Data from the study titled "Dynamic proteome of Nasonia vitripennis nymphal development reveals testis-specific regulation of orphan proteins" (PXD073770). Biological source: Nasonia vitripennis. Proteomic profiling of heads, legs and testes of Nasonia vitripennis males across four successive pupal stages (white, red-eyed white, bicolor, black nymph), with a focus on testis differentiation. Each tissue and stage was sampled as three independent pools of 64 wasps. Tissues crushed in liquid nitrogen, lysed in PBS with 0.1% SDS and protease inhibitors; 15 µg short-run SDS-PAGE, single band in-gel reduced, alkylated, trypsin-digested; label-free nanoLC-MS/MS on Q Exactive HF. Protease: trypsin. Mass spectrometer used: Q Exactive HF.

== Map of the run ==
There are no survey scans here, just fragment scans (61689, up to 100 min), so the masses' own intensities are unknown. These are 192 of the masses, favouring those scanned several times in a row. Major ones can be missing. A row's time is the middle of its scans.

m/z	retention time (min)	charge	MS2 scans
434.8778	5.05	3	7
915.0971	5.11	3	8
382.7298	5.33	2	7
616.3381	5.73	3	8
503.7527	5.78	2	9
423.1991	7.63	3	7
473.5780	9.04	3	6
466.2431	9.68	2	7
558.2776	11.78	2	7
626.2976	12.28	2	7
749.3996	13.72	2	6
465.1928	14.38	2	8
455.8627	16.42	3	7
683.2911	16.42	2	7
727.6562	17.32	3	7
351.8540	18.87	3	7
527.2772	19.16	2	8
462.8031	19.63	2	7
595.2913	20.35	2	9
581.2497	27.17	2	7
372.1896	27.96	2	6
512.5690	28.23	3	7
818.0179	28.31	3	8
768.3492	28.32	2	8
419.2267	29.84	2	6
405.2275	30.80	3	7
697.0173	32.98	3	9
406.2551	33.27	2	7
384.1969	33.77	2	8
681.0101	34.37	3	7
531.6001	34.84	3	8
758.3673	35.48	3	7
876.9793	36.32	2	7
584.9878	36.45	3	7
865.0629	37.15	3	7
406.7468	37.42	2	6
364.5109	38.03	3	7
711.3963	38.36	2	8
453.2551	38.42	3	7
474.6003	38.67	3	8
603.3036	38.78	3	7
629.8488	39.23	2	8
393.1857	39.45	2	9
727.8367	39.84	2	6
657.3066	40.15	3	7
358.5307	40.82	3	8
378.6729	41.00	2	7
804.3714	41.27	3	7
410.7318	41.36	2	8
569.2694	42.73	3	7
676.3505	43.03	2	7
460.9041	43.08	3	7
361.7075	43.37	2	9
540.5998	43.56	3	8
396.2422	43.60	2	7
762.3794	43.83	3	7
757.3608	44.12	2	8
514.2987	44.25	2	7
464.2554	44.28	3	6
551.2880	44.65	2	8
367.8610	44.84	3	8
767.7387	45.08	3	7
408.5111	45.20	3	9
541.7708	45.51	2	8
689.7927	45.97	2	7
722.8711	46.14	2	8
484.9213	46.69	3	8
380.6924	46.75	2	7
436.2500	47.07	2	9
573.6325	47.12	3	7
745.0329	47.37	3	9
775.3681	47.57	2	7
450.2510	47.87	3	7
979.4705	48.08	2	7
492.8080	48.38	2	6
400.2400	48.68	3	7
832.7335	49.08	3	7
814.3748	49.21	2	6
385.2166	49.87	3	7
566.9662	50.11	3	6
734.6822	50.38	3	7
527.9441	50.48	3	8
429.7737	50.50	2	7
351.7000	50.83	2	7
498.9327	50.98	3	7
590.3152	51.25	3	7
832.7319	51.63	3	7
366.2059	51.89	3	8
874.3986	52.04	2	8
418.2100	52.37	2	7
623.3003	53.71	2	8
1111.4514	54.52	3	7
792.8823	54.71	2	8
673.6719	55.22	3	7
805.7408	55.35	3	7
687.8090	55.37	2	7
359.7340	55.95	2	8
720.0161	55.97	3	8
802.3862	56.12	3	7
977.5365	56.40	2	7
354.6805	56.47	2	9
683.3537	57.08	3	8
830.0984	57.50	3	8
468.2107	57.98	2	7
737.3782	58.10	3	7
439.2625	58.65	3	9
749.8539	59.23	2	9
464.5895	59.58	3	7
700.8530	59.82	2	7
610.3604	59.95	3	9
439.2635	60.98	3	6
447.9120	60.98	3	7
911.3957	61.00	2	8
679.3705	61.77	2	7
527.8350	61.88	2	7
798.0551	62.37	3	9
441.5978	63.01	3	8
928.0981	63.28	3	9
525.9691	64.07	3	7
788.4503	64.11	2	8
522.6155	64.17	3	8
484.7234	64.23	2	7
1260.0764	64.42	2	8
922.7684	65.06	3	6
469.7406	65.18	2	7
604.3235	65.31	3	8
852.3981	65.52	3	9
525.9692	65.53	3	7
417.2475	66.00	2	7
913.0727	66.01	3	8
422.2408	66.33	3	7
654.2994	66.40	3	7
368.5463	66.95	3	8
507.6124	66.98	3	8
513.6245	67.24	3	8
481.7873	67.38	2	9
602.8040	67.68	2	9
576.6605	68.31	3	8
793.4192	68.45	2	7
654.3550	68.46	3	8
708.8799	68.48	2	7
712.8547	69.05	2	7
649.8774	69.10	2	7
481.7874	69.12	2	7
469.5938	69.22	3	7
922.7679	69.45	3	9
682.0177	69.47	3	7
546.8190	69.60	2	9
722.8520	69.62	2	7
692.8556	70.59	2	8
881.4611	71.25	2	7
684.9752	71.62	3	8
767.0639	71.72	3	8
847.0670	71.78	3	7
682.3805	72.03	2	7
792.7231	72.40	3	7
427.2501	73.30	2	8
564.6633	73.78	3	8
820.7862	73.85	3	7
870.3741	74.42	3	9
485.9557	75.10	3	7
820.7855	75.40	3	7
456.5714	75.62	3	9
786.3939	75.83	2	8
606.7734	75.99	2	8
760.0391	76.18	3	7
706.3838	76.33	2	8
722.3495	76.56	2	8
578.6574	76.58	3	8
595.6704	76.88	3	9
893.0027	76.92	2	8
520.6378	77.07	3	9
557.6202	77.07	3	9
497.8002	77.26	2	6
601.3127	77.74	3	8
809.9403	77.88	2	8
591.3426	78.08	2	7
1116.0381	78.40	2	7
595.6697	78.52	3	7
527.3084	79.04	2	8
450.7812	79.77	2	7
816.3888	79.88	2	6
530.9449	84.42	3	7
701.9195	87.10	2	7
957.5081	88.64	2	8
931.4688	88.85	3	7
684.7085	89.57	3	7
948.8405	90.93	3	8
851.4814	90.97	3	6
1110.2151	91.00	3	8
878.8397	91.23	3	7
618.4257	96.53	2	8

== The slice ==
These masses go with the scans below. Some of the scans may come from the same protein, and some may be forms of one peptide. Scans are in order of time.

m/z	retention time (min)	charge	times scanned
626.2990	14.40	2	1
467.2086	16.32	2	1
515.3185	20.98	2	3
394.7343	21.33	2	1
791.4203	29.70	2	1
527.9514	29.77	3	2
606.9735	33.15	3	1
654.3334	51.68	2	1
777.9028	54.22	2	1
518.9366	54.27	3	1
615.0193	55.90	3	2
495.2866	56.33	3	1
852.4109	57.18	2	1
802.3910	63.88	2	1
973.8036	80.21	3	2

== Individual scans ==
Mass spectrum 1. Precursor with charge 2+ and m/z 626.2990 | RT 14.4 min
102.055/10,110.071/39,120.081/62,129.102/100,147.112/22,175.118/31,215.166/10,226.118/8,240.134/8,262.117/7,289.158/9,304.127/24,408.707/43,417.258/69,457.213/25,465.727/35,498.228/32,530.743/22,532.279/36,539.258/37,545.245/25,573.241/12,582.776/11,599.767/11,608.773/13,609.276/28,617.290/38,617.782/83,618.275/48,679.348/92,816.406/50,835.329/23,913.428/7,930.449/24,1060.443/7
Explained peaks:
110.071	Imm-H
120.081	Imm-F
175.118	y(1)
262.117	internal FN
289.158	y(2)
304.127	b(3)-H2O
408.707	y(6) 2+
417.258	y(3)
457.213	y(7)-NH3 2+
465.727	y(7) 2+
530.743	y(8)-NH3 2+
532.279	y(4)
539.258	y(8) 2+
545.245	a(5)
573.241	b(5)
582.776	y(9) 2+
617.290	parent-H2O 2+
617.782	parent-NH3 2+
679.348	y(5)
816.406	y(6)
835.329	b(7)
913.428	y(7)-NH3
930.449	y(7)
1060.443	b(9)-NH3
Peptide matches:
- SSFNHFDKNR (99%)
Protein: Alpha-actinin, sarcomeric (A0A7M7QDL0)

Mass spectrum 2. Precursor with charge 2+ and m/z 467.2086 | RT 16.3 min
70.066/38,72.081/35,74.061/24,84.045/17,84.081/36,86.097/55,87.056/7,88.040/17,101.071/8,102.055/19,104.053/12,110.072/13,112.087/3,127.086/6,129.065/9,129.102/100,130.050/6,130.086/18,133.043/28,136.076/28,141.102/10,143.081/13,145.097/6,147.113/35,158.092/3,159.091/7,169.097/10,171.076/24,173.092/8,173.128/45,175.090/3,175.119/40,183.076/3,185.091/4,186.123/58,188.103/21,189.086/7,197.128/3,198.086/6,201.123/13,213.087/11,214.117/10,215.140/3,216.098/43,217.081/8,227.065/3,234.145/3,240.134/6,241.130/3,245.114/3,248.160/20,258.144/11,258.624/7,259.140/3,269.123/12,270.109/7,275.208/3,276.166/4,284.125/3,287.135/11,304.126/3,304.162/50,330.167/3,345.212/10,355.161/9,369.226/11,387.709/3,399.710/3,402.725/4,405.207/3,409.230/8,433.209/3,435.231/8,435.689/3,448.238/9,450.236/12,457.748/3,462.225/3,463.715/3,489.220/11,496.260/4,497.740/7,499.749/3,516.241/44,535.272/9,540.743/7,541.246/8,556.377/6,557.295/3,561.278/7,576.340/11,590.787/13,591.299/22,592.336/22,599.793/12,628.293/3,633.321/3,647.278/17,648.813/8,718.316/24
Explained peaks:
70.066	Imm-P
74.061	Imm-T
84.045	Imm-E-H2O
87.056	a(1)
88.040	Imm-D
102.055	Imm-E
104.053	Imm-M
112.087	Imm-R-NH3
158.092	y(1)-NH3
175.119	y(1)
188.103	a(2)
198.086	b(2)-H2O
216.098	b(2)
258.624	y(4) 2+
259.140	a(3)
269.123	b(3)-H2O
270.109	b(3)-NH3
287.135	b(3)
304.162	y(2)
516.241	y(4)
647.278	y(5)
718.316	y(6)
Peptide matches:
- NTAMPDER (99%)
Protein: Alpha-actinin, sarcomeric (A0A7M7QDL0)

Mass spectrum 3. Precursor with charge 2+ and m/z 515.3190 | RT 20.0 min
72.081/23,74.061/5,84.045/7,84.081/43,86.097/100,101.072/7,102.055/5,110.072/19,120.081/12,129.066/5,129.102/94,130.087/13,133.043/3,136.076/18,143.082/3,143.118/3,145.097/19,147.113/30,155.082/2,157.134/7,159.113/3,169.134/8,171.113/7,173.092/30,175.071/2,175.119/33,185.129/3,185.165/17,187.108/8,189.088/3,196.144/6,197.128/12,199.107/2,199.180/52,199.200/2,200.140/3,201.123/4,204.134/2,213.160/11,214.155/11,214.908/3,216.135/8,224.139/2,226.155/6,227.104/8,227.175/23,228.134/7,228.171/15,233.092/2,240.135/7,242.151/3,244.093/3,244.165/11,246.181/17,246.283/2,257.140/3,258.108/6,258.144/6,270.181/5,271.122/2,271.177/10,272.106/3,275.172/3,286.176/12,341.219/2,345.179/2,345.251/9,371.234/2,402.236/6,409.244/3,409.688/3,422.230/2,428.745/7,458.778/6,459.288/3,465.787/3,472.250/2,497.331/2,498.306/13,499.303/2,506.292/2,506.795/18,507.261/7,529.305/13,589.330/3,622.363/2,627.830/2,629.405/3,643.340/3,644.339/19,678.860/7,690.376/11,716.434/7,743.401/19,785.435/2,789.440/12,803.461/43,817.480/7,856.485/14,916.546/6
Explained peaks:
84.081	Imm-K-NH3
86.097	Imm-L/I
129.102	y(1)-H2O
130.087	y(1)-NH3
147.113	y(1)
199.180	a(2)
226.155	y(2)-H2O
227.175	b(2)
240.135	internal SGI-H2O
244.165	y(2)
258.144	internal SGI
345.179	internal LSSG
402.236	y(8) 2+
458.778	y(9) 2+
459.288	y(4)
629.405	y(6)
716.434	y(7)
803.461	y(8)
916.546	y(9)
Peptide matches:
- ILSSGISKPK (99%)
Protein: DNA topoisomerase (100117184, A0A7M7G757)
Apparently also in the isolation window: TALVDERPK, 2+, precursor 514.79. Ions: b(2) 173.092, b(3) 286.176, y(5) 644.339, y(6) 743.401, y(7) 856.485

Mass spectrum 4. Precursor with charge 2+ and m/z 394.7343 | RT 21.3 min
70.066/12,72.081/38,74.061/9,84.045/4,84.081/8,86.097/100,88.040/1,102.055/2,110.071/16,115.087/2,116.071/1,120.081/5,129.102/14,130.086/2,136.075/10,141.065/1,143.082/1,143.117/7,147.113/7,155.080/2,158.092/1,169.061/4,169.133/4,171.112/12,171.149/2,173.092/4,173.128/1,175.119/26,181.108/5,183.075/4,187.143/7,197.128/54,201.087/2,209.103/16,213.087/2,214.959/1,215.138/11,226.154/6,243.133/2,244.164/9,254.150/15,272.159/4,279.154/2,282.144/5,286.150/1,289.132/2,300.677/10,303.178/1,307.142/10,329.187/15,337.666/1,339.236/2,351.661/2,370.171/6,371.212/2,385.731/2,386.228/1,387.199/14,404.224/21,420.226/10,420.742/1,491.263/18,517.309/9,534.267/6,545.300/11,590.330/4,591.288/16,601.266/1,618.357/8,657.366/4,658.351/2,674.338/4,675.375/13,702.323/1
Explained peaks:
74.061	Imm-T
84.045	Imm-Q-NH3
86.097	Imm-L/I
143.117	a(2)
158.092	y(1)-NH3
171.112	b(2)
175.119	y(1)
187.143	internal TL-CO
197.128	internal TL-H2O
215.138	internal TL
244.164	a(3)
254.150	b(3)-H2O
272.159	b(3)
286.150	y(2)-NH3
300.677	y(5)-H2O 2+
303.178	y(2)
329.187	y(6)-H2O 2+
385.731	parent-H2O 2+
387.199	y(3)-NH3
404.224	y(3)
517.309	y(4)
618.357	y(5)
657.366	y(6)-H2O
658.351	y(6)-NH3
675.375	y(6)
Peptide matches:
- LGTLTQR (99%)
Protein: Alpha-actinin, sarcomeric (A0A7M7QDL0)

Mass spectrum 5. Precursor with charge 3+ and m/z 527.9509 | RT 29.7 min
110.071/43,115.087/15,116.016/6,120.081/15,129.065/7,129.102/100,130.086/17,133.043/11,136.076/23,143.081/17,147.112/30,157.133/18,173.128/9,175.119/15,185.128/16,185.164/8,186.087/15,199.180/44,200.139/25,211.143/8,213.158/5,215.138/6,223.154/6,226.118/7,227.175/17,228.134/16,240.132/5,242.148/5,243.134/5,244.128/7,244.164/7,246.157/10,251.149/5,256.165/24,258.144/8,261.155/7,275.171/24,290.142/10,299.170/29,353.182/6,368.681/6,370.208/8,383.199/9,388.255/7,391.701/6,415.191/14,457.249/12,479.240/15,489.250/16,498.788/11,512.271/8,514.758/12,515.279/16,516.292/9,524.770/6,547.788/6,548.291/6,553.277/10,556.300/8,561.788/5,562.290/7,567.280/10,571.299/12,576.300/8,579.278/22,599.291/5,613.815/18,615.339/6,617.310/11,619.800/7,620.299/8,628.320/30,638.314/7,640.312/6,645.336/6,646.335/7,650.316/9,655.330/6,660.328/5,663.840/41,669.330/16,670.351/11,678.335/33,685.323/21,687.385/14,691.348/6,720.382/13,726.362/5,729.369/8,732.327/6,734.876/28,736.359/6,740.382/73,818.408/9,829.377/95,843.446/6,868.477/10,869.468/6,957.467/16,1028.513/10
Explained peaks:
115.087	a(2)
143.081	b(2)
175.119	y(1)
246.157	y(2)
256.165	b(3)
299.170	internal LAN
370.208	internal ALAN
415.191	y(7) 2+
479.240	y(8) 2+
514.758	y(9) 2+
562.290	y(10)-H2O 2+
571.299	y(10) 2+
628.320	y(11) 2+
655.330	y(12)-NH3 2+
660.328	b(13)-NH3 2+
663.840	y(12) 2+
720.382	y(13) 2+
732.327	y(6)
829.377	y(7)
957.467	y(8)
1028.513	y(9)
Peptide matches:
- AALANLAKPNENEAR (99%)
Protein: DNA topoisomerase (100117184, A0A7M7G757)

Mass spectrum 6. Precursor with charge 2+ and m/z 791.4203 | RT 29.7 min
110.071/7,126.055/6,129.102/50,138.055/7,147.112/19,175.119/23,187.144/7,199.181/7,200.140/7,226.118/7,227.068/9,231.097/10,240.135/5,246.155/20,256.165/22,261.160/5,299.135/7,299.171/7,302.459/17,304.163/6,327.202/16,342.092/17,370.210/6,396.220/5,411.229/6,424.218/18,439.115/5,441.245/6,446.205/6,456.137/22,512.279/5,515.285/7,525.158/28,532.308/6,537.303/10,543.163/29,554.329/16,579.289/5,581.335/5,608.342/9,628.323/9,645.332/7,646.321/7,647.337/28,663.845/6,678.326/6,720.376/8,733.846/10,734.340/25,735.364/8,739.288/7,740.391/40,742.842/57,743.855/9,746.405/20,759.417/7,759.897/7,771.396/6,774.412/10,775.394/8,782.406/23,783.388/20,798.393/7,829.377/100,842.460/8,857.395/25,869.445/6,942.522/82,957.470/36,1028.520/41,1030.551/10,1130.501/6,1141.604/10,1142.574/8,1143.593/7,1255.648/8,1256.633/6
The same neutral mass as scan 5, in a different charge state and at about the same time. Recurring here: scan 5's y(1), y(2), y(7), y(8), y(9), y(11) 2+, y(12) 2+ and y(13) 2+.
Explained peaks:
175.119	y(1)
246.155	y(2)
256.165	b(3)
299.171	internal LAN
327.202	b(4)
370.210	internal ALAN
424.218	b(5)-NH3
441.245	b(5)
537.303	b(6)-NH3
554.329	b(6)
608.342	b(7)-NH3
628.323	y(11) 2+
663.845	y(12) 2+
720.376	y(13) 2+
782.406	parent-H2O 2+
829.377	y(7)
957.470	y(8)
1028.520	y(9)
1141.604	y(10)
1255.648	y(11)
Peptide matches:
- AALANLAKPNENEAR (99%)
Protein: DNA topoisomerase (100117184, A0A7M7G757)

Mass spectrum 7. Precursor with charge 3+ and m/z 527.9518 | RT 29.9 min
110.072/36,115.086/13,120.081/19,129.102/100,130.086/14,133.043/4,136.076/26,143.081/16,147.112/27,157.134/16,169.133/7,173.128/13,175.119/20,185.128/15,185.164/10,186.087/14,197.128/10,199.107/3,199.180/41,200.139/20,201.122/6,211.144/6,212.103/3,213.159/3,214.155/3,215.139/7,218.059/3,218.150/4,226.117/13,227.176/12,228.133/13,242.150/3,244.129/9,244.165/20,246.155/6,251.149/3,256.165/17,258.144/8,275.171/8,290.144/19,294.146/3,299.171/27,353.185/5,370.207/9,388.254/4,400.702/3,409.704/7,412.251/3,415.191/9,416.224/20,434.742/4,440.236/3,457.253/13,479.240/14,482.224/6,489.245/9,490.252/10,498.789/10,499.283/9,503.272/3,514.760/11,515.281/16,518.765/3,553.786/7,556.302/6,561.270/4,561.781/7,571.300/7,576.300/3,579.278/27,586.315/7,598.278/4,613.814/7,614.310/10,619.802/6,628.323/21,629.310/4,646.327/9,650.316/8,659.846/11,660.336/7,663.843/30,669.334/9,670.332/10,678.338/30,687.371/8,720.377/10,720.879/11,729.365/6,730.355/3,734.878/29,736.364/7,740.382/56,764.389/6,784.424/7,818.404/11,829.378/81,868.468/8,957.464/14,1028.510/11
Same precursor as scan 5 and at about the same time. Shared peaks include scan 5's y(8), y(8) 2+, y(9), y(9) 2+, y(10) 2+, y(11) 2+, y(12) 2+ and y(13) 2+.
Explained peaks:
115.086	a(2)
143.081	b(2)
175.119	y(1)
246.155	y(2)
256.165	b(3)
299.171	internal LAN
370.207	internal ALAN
412.251	internal LANL
415.191	y(7) 2+
479.240	y(8) 2+
489.245	y(4)
514.760	y(9) 2+
571.300	y(10) 2+
628.323	y(11) 2+
659.846	b(13)-H2O 2+
660.336	b(13)-NH3 2+
663.843	y(12) 2+
720.377	y(13) 2+
720.879	y(13) 2+ M+1
829.378	y(7)
957.464	y(8)
1028.510	y(9)
Peptide matches:
- AALANLAKPNENEAR (99%)
Protein: DNA topoisomerase (100117184, A0A7M7G757)

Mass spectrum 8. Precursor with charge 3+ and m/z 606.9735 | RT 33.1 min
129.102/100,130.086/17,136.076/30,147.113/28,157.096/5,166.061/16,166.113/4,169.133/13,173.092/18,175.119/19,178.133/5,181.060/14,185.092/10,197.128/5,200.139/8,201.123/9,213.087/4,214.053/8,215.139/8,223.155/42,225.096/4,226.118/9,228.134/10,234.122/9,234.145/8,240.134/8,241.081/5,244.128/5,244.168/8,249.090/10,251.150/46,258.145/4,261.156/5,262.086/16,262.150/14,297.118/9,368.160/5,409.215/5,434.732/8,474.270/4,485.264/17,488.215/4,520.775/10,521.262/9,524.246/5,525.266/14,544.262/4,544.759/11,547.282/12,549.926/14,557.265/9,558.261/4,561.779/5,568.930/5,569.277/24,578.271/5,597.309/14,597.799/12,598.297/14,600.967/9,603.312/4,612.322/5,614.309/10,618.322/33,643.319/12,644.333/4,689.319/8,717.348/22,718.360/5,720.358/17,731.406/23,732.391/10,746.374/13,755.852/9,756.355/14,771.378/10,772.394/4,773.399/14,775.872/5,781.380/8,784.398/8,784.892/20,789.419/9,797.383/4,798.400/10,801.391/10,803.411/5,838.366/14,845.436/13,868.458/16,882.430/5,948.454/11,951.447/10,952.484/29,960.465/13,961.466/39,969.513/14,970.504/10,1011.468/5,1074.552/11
Explained peaks:
175.119	y(1)
223.155	a(2)
228.134	internal AGV
251.150	b(2)
262.150	y(2)
434.732	y(8) 2+
544.759	b(10) 2+
547.282	y(5)
569.277	y(16) 3+
600.967	parent-H2O 3+
603.312	y(12)-H2O 2+
612.322	y(12) 2+
618.322	y(6)
720.358	y(14) 2+
731.406	y(7)
775.872	y(15)-H2O 2+
784.892	y(15) 2+
838.366	b(8)
868.458	y(8)
951.447	b(9)
Peptide matches:
- IHEDTAGNIHLAGVESR (99%)
Protein: Kinesin motor domain-containing protein (A0A7M7HCU0)

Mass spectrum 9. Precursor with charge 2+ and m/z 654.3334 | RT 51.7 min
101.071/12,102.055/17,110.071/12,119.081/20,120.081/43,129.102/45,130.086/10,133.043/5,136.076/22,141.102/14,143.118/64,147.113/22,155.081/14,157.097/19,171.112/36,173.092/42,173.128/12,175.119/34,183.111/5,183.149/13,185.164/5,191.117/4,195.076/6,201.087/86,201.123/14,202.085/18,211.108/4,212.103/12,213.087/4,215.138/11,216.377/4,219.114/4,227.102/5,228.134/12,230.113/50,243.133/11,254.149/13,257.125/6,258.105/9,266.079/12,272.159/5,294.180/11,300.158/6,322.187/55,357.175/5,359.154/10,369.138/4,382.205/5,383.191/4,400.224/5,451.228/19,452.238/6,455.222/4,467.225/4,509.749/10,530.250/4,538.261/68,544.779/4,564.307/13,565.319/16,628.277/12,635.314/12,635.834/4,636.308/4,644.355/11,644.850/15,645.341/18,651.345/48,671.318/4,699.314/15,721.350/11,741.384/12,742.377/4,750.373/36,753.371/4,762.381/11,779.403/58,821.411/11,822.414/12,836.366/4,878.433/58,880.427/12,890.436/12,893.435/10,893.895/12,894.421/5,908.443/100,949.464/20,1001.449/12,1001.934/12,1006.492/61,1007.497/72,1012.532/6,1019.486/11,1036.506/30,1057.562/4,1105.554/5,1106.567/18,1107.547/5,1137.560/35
Explained peaks:
101.071	Imm-Q
102.055	Imm-E
120.081	Imm-F
143.118	a(2)
171.112	b(2)
175.119	y(1)
254.149	b(3)-H2O
272.159	b(3)
322.187	y(2)
359.154	internal TQE
382.205	b(4)-H2O
383.191	b(4)-NH3
451.228	y(3)
509.749	y(8)-H2O 2+
538.261	y(4)
651.345	y(5)
753.371	b(7)-NH3
762.381	y(6)-NH3
779.403	y(6)
890.436	y(7)-H2O
908.443	y(7)
1019.486	y(8)-NH3
1036.506	y(8)
1137.560	y(9)
Peptide matches:
- GITQEQLSEFR (99%)
Protein: Alpha-actinin, sarcomeric (A0A7M7QDL0)
Apparently also in the isolation window: AEVGAGAGELEFR, 2+, precursor 653.33. Ions: b(2) 201.087, b(4) 357.175, y(6) 750.373, y(7) 821.411, y(8) 878.433, y(10) 1006.492, y(11) 1105.554

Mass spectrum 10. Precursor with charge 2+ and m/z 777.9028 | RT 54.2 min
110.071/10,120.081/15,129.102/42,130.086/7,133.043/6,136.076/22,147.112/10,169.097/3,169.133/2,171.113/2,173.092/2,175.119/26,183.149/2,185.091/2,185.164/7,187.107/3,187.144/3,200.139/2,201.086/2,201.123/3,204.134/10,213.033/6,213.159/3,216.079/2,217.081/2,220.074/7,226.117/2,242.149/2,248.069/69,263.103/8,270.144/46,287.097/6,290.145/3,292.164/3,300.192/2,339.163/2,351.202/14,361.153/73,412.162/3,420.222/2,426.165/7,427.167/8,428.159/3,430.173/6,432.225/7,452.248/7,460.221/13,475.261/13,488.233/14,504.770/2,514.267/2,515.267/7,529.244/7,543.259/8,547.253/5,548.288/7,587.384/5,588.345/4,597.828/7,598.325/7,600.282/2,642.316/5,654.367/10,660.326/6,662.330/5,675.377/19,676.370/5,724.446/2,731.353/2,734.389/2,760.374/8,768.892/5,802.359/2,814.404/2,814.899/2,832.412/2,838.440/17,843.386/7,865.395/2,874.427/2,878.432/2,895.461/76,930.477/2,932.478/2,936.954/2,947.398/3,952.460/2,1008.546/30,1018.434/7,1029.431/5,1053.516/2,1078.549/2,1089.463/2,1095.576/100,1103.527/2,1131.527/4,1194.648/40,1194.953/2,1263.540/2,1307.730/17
Explained peaks:
133.043	Imm-C(cam)
136.076	Imm-Y
169.097	internal VS-H2O
171.113	internal LG
175.119	y(1)
185.164	internal LV-CO
187.107	internal VS
201.123	internal SL
213.159	internal LV
220.074	a(2)
248.069	b(2)
290.145	y(2)
300.192	internal LVS
361.153	b(3)
432.225	a(4)
460.221	b(4)
475.261	y(4)
529.244	b(5)-H2O
547.253	b(5)
548.288	y(10) 2+
588.345	y(5)
597.828	y(11) 2+
598.325	y(11) 2+ M+1
654.367	y(12) 2+
675.377	y(6)
734.389	y(13) 2+
768.892	parent-H2O 2+
838.440	y(7)
878.432	y(8)-NH3
895.461	y(8)
1008.546	y(9)
1078.549	y(10)-NH3
1095.576	y(10)
1194.648	y(11)
1307.730	y(12)
Peptide matches:
- SC(cam)LVSLGYSIGKDR (99%)
Protein: Alpha-actinin, sarcomeric (A0A7M7QDL0)

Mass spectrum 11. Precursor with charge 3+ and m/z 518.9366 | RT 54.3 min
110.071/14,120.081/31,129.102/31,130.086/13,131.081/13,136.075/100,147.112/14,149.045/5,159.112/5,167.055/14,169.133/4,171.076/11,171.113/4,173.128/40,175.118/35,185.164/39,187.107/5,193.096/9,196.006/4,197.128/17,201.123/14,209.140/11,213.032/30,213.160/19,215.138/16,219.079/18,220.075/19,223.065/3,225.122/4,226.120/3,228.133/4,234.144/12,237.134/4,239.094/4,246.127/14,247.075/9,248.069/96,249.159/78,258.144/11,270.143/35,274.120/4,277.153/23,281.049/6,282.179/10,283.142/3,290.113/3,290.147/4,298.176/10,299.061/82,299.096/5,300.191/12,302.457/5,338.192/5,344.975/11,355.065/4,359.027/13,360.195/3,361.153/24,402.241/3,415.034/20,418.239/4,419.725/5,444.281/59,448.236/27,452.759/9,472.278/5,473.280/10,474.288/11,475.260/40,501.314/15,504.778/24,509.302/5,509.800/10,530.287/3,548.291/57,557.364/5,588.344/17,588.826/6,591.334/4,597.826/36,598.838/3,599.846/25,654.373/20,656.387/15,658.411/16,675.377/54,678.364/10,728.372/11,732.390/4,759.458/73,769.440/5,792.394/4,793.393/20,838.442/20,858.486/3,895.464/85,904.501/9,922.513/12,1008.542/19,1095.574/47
The same neutral mass as scan 10, in a different charge state and at about the same time. Recurring here: scan 10's y(6), y(7), y(8), y(9), y(10), y(10) 2+, y(11) 2+ and y(12) 2+.
Explained peaks:
136.075	Imm-Y
175.118	y(1)
220.075	a(2)
248.069	b(2)
258.144	internal SLG
282.179	internal LVS-H2O
290.147	y(2)
300.191	internal LVS
338.192	y(6) 2+
361.153	b(3)
418.239	y(3)
419.725	y(7) 2+
448.236	y(8) 2+
475.260	y(4)
504.778	y(9) 2+
548.291	y(10) 2+
588.344	y(5)
588.826	y(11)-H2O 2+
597.826	y(11) 2+
654.373	y(12) 2+
675.377	y(6)
838.442	y(7)
895.464	y(8)
1008.542	y(9)
1095.574	y(10)
Peptide matches:
- SC(cam)LVSLGYSIGKDR (99%)
Protein: Alpha-actinin, sarcomeric (A0A7M7QDL0)
Apparently also in the isolation window: LYTTLPLSK, 2+, precursor 518.31. Ions: y(1) 147.112, y(2) 234.144, b(2) 277.153, y(4) 444.281, y(5) 557.364, y(6) 658.411, y(7) 759.458

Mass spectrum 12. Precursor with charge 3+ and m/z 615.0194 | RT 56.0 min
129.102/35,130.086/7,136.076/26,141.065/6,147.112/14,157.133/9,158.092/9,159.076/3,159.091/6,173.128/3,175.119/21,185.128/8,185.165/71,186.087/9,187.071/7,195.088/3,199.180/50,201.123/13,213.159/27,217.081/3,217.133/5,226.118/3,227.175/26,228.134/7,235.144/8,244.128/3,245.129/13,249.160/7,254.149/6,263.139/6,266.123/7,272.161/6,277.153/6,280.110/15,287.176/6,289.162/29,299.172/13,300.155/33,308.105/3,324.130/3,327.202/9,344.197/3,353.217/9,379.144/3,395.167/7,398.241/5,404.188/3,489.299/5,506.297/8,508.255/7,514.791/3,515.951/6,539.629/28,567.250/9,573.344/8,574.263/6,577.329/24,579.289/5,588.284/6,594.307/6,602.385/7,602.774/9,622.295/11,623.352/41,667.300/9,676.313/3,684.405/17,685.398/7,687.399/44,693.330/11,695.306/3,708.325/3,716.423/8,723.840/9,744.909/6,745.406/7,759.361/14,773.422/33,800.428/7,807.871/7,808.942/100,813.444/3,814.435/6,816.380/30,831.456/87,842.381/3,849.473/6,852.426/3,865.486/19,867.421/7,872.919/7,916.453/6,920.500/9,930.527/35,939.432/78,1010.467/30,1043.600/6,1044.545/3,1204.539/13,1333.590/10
Explained peaks:
136.076	Imm-Y
158.092	y(1)-NH3
175.119	y(1)
199.180	a(2)
227.175	b(2)
287.176	y(4) 2+
300.155	internal LAD
515.951	y(13) 3+
539.629	y(14) 3+
573.344	y(4)
577.329	y(15) 3+
623.352	y(10) 2+
687.399	y(11) 2+
744.909	y(12) 2+
745.406	y(12) 2+ M+1
773.422	y(13) 2+
800.428	y(14)-NH3 2+
808.942	y(14) 2+
865.486	y(15) 2+
Peptide matches:
- ILAGDKPYILADELRR (99%)
Protein: Alpha-actinin, sarcomeric (A0A7M7QDL0)
Apparently also in the isolation window: VLNAIEGHAPFQYDNR, 3+, precursor 615.31. Ions: b(2) 213.159, y(2) 289.162, b(3) 327.202, b(4) 398.241, y(3) 404.188, y(4) 567.250, y(5) 695.306, y(6) 842.381, y(7) 939.432, y(8) 1010.467, y(11) 1333.590

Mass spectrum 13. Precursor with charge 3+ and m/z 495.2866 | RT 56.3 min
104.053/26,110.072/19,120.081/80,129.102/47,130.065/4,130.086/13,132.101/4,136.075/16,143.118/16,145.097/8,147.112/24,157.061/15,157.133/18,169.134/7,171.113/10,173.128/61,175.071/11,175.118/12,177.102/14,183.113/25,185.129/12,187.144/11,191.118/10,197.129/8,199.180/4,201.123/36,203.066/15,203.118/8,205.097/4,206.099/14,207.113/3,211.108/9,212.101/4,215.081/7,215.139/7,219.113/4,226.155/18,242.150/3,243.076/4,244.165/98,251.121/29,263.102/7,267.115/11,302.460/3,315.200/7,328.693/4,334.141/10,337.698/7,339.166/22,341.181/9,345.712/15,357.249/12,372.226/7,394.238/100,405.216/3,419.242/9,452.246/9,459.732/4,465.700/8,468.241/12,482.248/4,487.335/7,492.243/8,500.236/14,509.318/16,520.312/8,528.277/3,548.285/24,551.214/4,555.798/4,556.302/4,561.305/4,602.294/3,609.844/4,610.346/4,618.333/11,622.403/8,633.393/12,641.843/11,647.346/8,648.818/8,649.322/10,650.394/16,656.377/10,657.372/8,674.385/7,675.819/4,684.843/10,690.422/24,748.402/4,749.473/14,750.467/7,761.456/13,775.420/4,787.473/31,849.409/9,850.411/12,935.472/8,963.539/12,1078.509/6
Explained peaks:
104.053	Imm-M
175.118	y(1)
419.242	y(3)
509.318	b(5)
548.285	y(4)
622.403	b(6)
647.346	y(5)
748.402	y(6)
Peptide matches:
- ARPIALNTVELMR (90%)
Protein: DNA topoisomerase (100117184, A0A7M7G757)

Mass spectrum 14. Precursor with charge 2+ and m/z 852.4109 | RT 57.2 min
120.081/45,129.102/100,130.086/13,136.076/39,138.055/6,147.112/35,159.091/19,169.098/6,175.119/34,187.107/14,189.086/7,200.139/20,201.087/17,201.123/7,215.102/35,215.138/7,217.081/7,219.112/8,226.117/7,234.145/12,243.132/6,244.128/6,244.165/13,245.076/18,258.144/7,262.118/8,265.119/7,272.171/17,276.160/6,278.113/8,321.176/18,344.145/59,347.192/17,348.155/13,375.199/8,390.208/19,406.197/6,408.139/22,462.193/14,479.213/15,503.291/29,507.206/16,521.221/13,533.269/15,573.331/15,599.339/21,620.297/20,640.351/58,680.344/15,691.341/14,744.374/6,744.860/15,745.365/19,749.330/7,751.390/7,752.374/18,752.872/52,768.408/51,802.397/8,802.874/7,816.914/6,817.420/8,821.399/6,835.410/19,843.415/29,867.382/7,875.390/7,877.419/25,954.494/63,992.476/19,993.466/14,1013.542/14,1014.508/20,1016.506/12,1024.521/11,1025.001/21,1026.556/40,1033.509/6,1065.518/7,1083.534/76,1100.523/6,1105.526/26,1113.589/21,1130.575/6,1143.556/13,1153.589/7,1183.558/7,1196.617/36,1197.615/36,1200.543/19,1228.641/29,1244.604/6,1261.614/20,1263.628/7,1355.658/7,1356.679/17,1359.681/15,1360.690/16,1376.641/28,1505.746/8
Explained peaks:
136.076	Imm-Y
159.091	Imm-W
175.119	y(1)
187.107	a(2)
215.102	b(2)
344.145	b(3)
390.208	y(3)
406.197	internal EYL
408.139	internal DEY
479.213	a(4)
503.291	y(4)
507.206	b(4)
521.221	internal DEYL
533.269	y(8)-H2O 2+
620.297	b(5)
640.351	y(5)
680.344	y(10) 2+
744.860	y(11) 2+
745.365	y(11) 2+ M+1
749.330	b(6)
751.390	y(6)-NH3
768.408	y(6)
954.494	y(7)
1065.518	y(8)-H2O
1083.534	y(8)
1196.617	y(9)
1197.615	y(9) M+1
1200.543	b(9)
1359.681	y(10)
1360.690	y(10) M+1
Peptide matches:
- VDEYLEWQHLNTR with an M+1 precursor (90%)
Protein: glutathione transferase (100118227, A0A7M6UDL9)

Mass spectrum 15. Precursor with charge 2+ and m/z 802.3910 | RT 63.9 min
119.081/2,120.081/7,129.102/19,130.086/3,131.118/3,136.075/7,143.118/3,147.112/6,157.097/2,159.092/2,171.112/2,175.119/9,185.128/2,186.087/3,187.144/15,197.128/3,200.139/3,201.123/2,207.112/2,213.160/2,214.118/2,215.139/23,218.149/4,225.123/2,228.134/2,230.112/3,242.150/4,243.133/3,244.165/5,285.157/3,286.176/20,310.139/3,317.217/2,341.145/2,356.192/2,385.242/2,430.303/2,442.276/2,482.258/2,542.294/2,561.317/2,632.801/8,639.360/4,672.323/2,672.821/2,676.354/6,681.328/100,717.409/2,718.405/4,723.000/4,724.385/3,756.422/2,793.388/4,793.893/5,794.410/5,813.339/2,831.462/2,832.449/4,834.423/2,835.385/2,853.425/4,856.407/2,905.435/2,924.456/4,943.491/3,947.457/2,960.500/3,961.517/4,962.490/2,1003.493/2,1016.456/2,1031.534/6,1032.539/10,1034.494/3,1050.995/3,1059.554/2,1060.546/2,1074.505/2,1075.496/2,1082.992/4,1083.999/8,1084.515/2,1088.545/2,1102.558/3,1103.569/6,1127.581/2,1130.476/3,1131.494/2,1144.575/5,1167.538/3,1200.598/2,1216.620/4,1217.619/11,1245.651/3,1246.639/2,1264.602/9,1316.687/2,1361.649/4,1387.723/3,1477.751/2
Explained peaks:
136.075	Imm-Y
175.119	y(1)
215.139	a(2)
225.123	b(2)-H2O
243.133	b(2)
310.139	internal PPD
341.145	internal PDQ
561.317	y(4)
632.801	y(10) 2+
672.323	y(11)-H2O 2+
672.821	y(11)-NH3 2+
681.328	y(11) 2+
724.385	y(5)
793.388	parent-H2O 2+
793.893	parent-H2O 2+ M+1
853.425	y(6)
924.456	y(7)
1167.538	y(9)
1264.602	y(10)
1361.649	y(11)
Peptide matches:
- ELPPDQAEYC(cam)ILR (99%)
Protein: Alpha-actinin, sarcomeric (A0A7M7QDL0)
Apparently also in the isolation window: TLAVNAAQDATDLVAK, 2+, precursor 800.93. Ions: y(1) 147.112, y(2) 218.149, b(3) 286.176, y(3) 317.217, b(4) 385.242, y(4) 430.303, y(7) 717.409, y(9) 960.500, y(10) 1031.534, y(12) 1216.620

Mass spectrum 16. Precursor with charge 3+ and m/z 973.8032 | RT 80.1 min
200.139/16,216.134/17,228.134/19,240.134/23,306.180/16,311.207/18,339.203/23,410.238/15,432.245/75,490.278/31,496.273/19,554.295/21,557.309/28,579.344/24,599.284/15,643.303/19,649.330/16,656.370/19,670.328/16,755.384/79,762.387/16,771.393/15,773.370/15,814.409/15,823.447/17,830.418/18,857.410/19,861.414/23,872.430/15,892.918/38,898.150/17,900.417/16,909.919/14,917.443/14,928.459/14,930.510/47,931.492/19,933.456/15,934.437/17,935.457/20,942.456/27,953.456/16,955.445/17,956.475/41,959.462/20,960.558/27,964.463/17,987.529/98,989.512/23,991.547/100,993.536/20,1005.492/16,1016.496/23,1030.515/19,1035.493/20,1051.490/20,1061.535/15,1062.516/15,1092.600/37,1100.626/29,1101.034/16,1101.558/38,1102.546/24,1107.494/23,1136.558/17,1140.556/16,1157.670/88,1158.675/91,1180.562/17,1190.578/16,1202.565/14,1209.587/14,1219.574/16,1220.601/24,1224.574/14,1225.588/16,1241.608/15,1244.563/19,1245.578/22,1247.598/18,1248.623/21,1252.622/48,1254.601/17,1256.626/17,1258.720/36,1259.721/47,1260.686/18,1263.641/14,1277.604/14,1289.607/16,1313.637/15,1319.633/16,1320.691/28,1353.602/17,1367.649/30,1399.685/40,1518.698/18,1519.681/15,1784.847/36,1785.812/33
Explained peaks:
216.134	b(2)
311.207	b(3)-H2O
496.273	y(9) 2+
823.447	y(7)
900.417	y(16)-NH3 2+
953.456	b(9)-NH3
991.547	y(9)
1092.600	y(10)
1202.565	b(11)
1252.622	y(11)
1399.685	y(12)
1518.698	b(14)
Peptide matches:
- SKLPNEATEMTGC(cam)VFC(cam)TPAFTSLVEK with an M+2 precursor (80%)
- SKLPN(deam)EATEMTGC(cam)VFC(cam)TPAFTSLVEK with an M+1 precursor (5%)
Protein: DNA topoisomerase (100117184, A0A7M7G757)

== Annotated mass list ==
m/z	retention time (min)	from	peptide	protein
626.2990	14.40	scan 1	SSFNHFDKNR	Alpha-actinin, sarcomeric (A0A7M7QDL0)
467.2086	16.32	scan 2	NTAMPDER	Alpha-actinin, sarcomeric (A0A7M7QDL0)
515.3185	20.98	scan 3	ILSSGISKPK	DNA topoisomerase (A0A7M7G757)
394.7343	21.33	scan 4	LGTLTQR	Alpha-actinin, sarcomeric (A0A7M7QDL0)
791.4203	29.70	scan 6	AALANLAKPNENEAR	DNA topoisomerase (A0A7M7G757)
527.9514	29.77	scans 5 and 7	AALANLAKPNENEAR	DNA topoisomerase (A0A7M7G757)
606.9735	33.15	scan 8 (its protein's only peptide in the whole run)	IHEDTAGNIHLAGVESR	Kinesin motor domain-containing protein (A0A7M7HCU0) (rests on one peptide)
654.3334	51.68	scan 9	GITQEQLSEFR	Alpha-actinin, sarcomeric (A0A7M7QDL0)
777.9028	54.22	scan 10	SC(cam)LVSLGYSIGKDR	Alpha-actinin, sarcomeric (A0A7M7QDL0)
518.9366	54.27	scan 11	SC(cam)LVSLGYSIGKDR	Alpha-actinin, sarcomeric (A0A7M7QDL0)
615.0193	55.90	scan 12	ILAGDKPYILADELRR	Alpha-actinin, sarcomeric (A0A7M7QDL0)
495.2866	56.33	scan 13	ARPIALNTVELMR	DNA topoisomerase (A0A7M7G757)
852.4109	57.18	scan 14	VDEYLEWQHLNTR with an M+1 precursor	glutathione transferase (A0A7M6UDL9)
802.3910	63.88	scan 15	ELPPDQAEYC(cam)ILR	Alpha-actinin, sarcomeric (A0A7M7QDL0)
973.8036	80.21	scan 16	SKLPNEATEMTGC(cam)VFC(cam)TPAFTSLVEK with an M+2 precursor (uncertain)	DNA topoisomerase (A0A7M7G757)

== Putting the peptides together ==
- Scans 1, 2, 4, 9, 10, 11, 12 and 15: 7 peptides of Alpha-actinin, sarcomeric (A0A7M7QDL0). These scans cover residues 258-265, 515-521, 771-791, 802-815 and 864-892 of its 921 residues.
- Scans 3, 5, 6, 7, 13 and 16: 4 peptides of DNA topoisomerase (100117184, A0A7M7G757). These scans cover residues 160-174, 294-306, 368-377 and 787-812 of its 852 residues.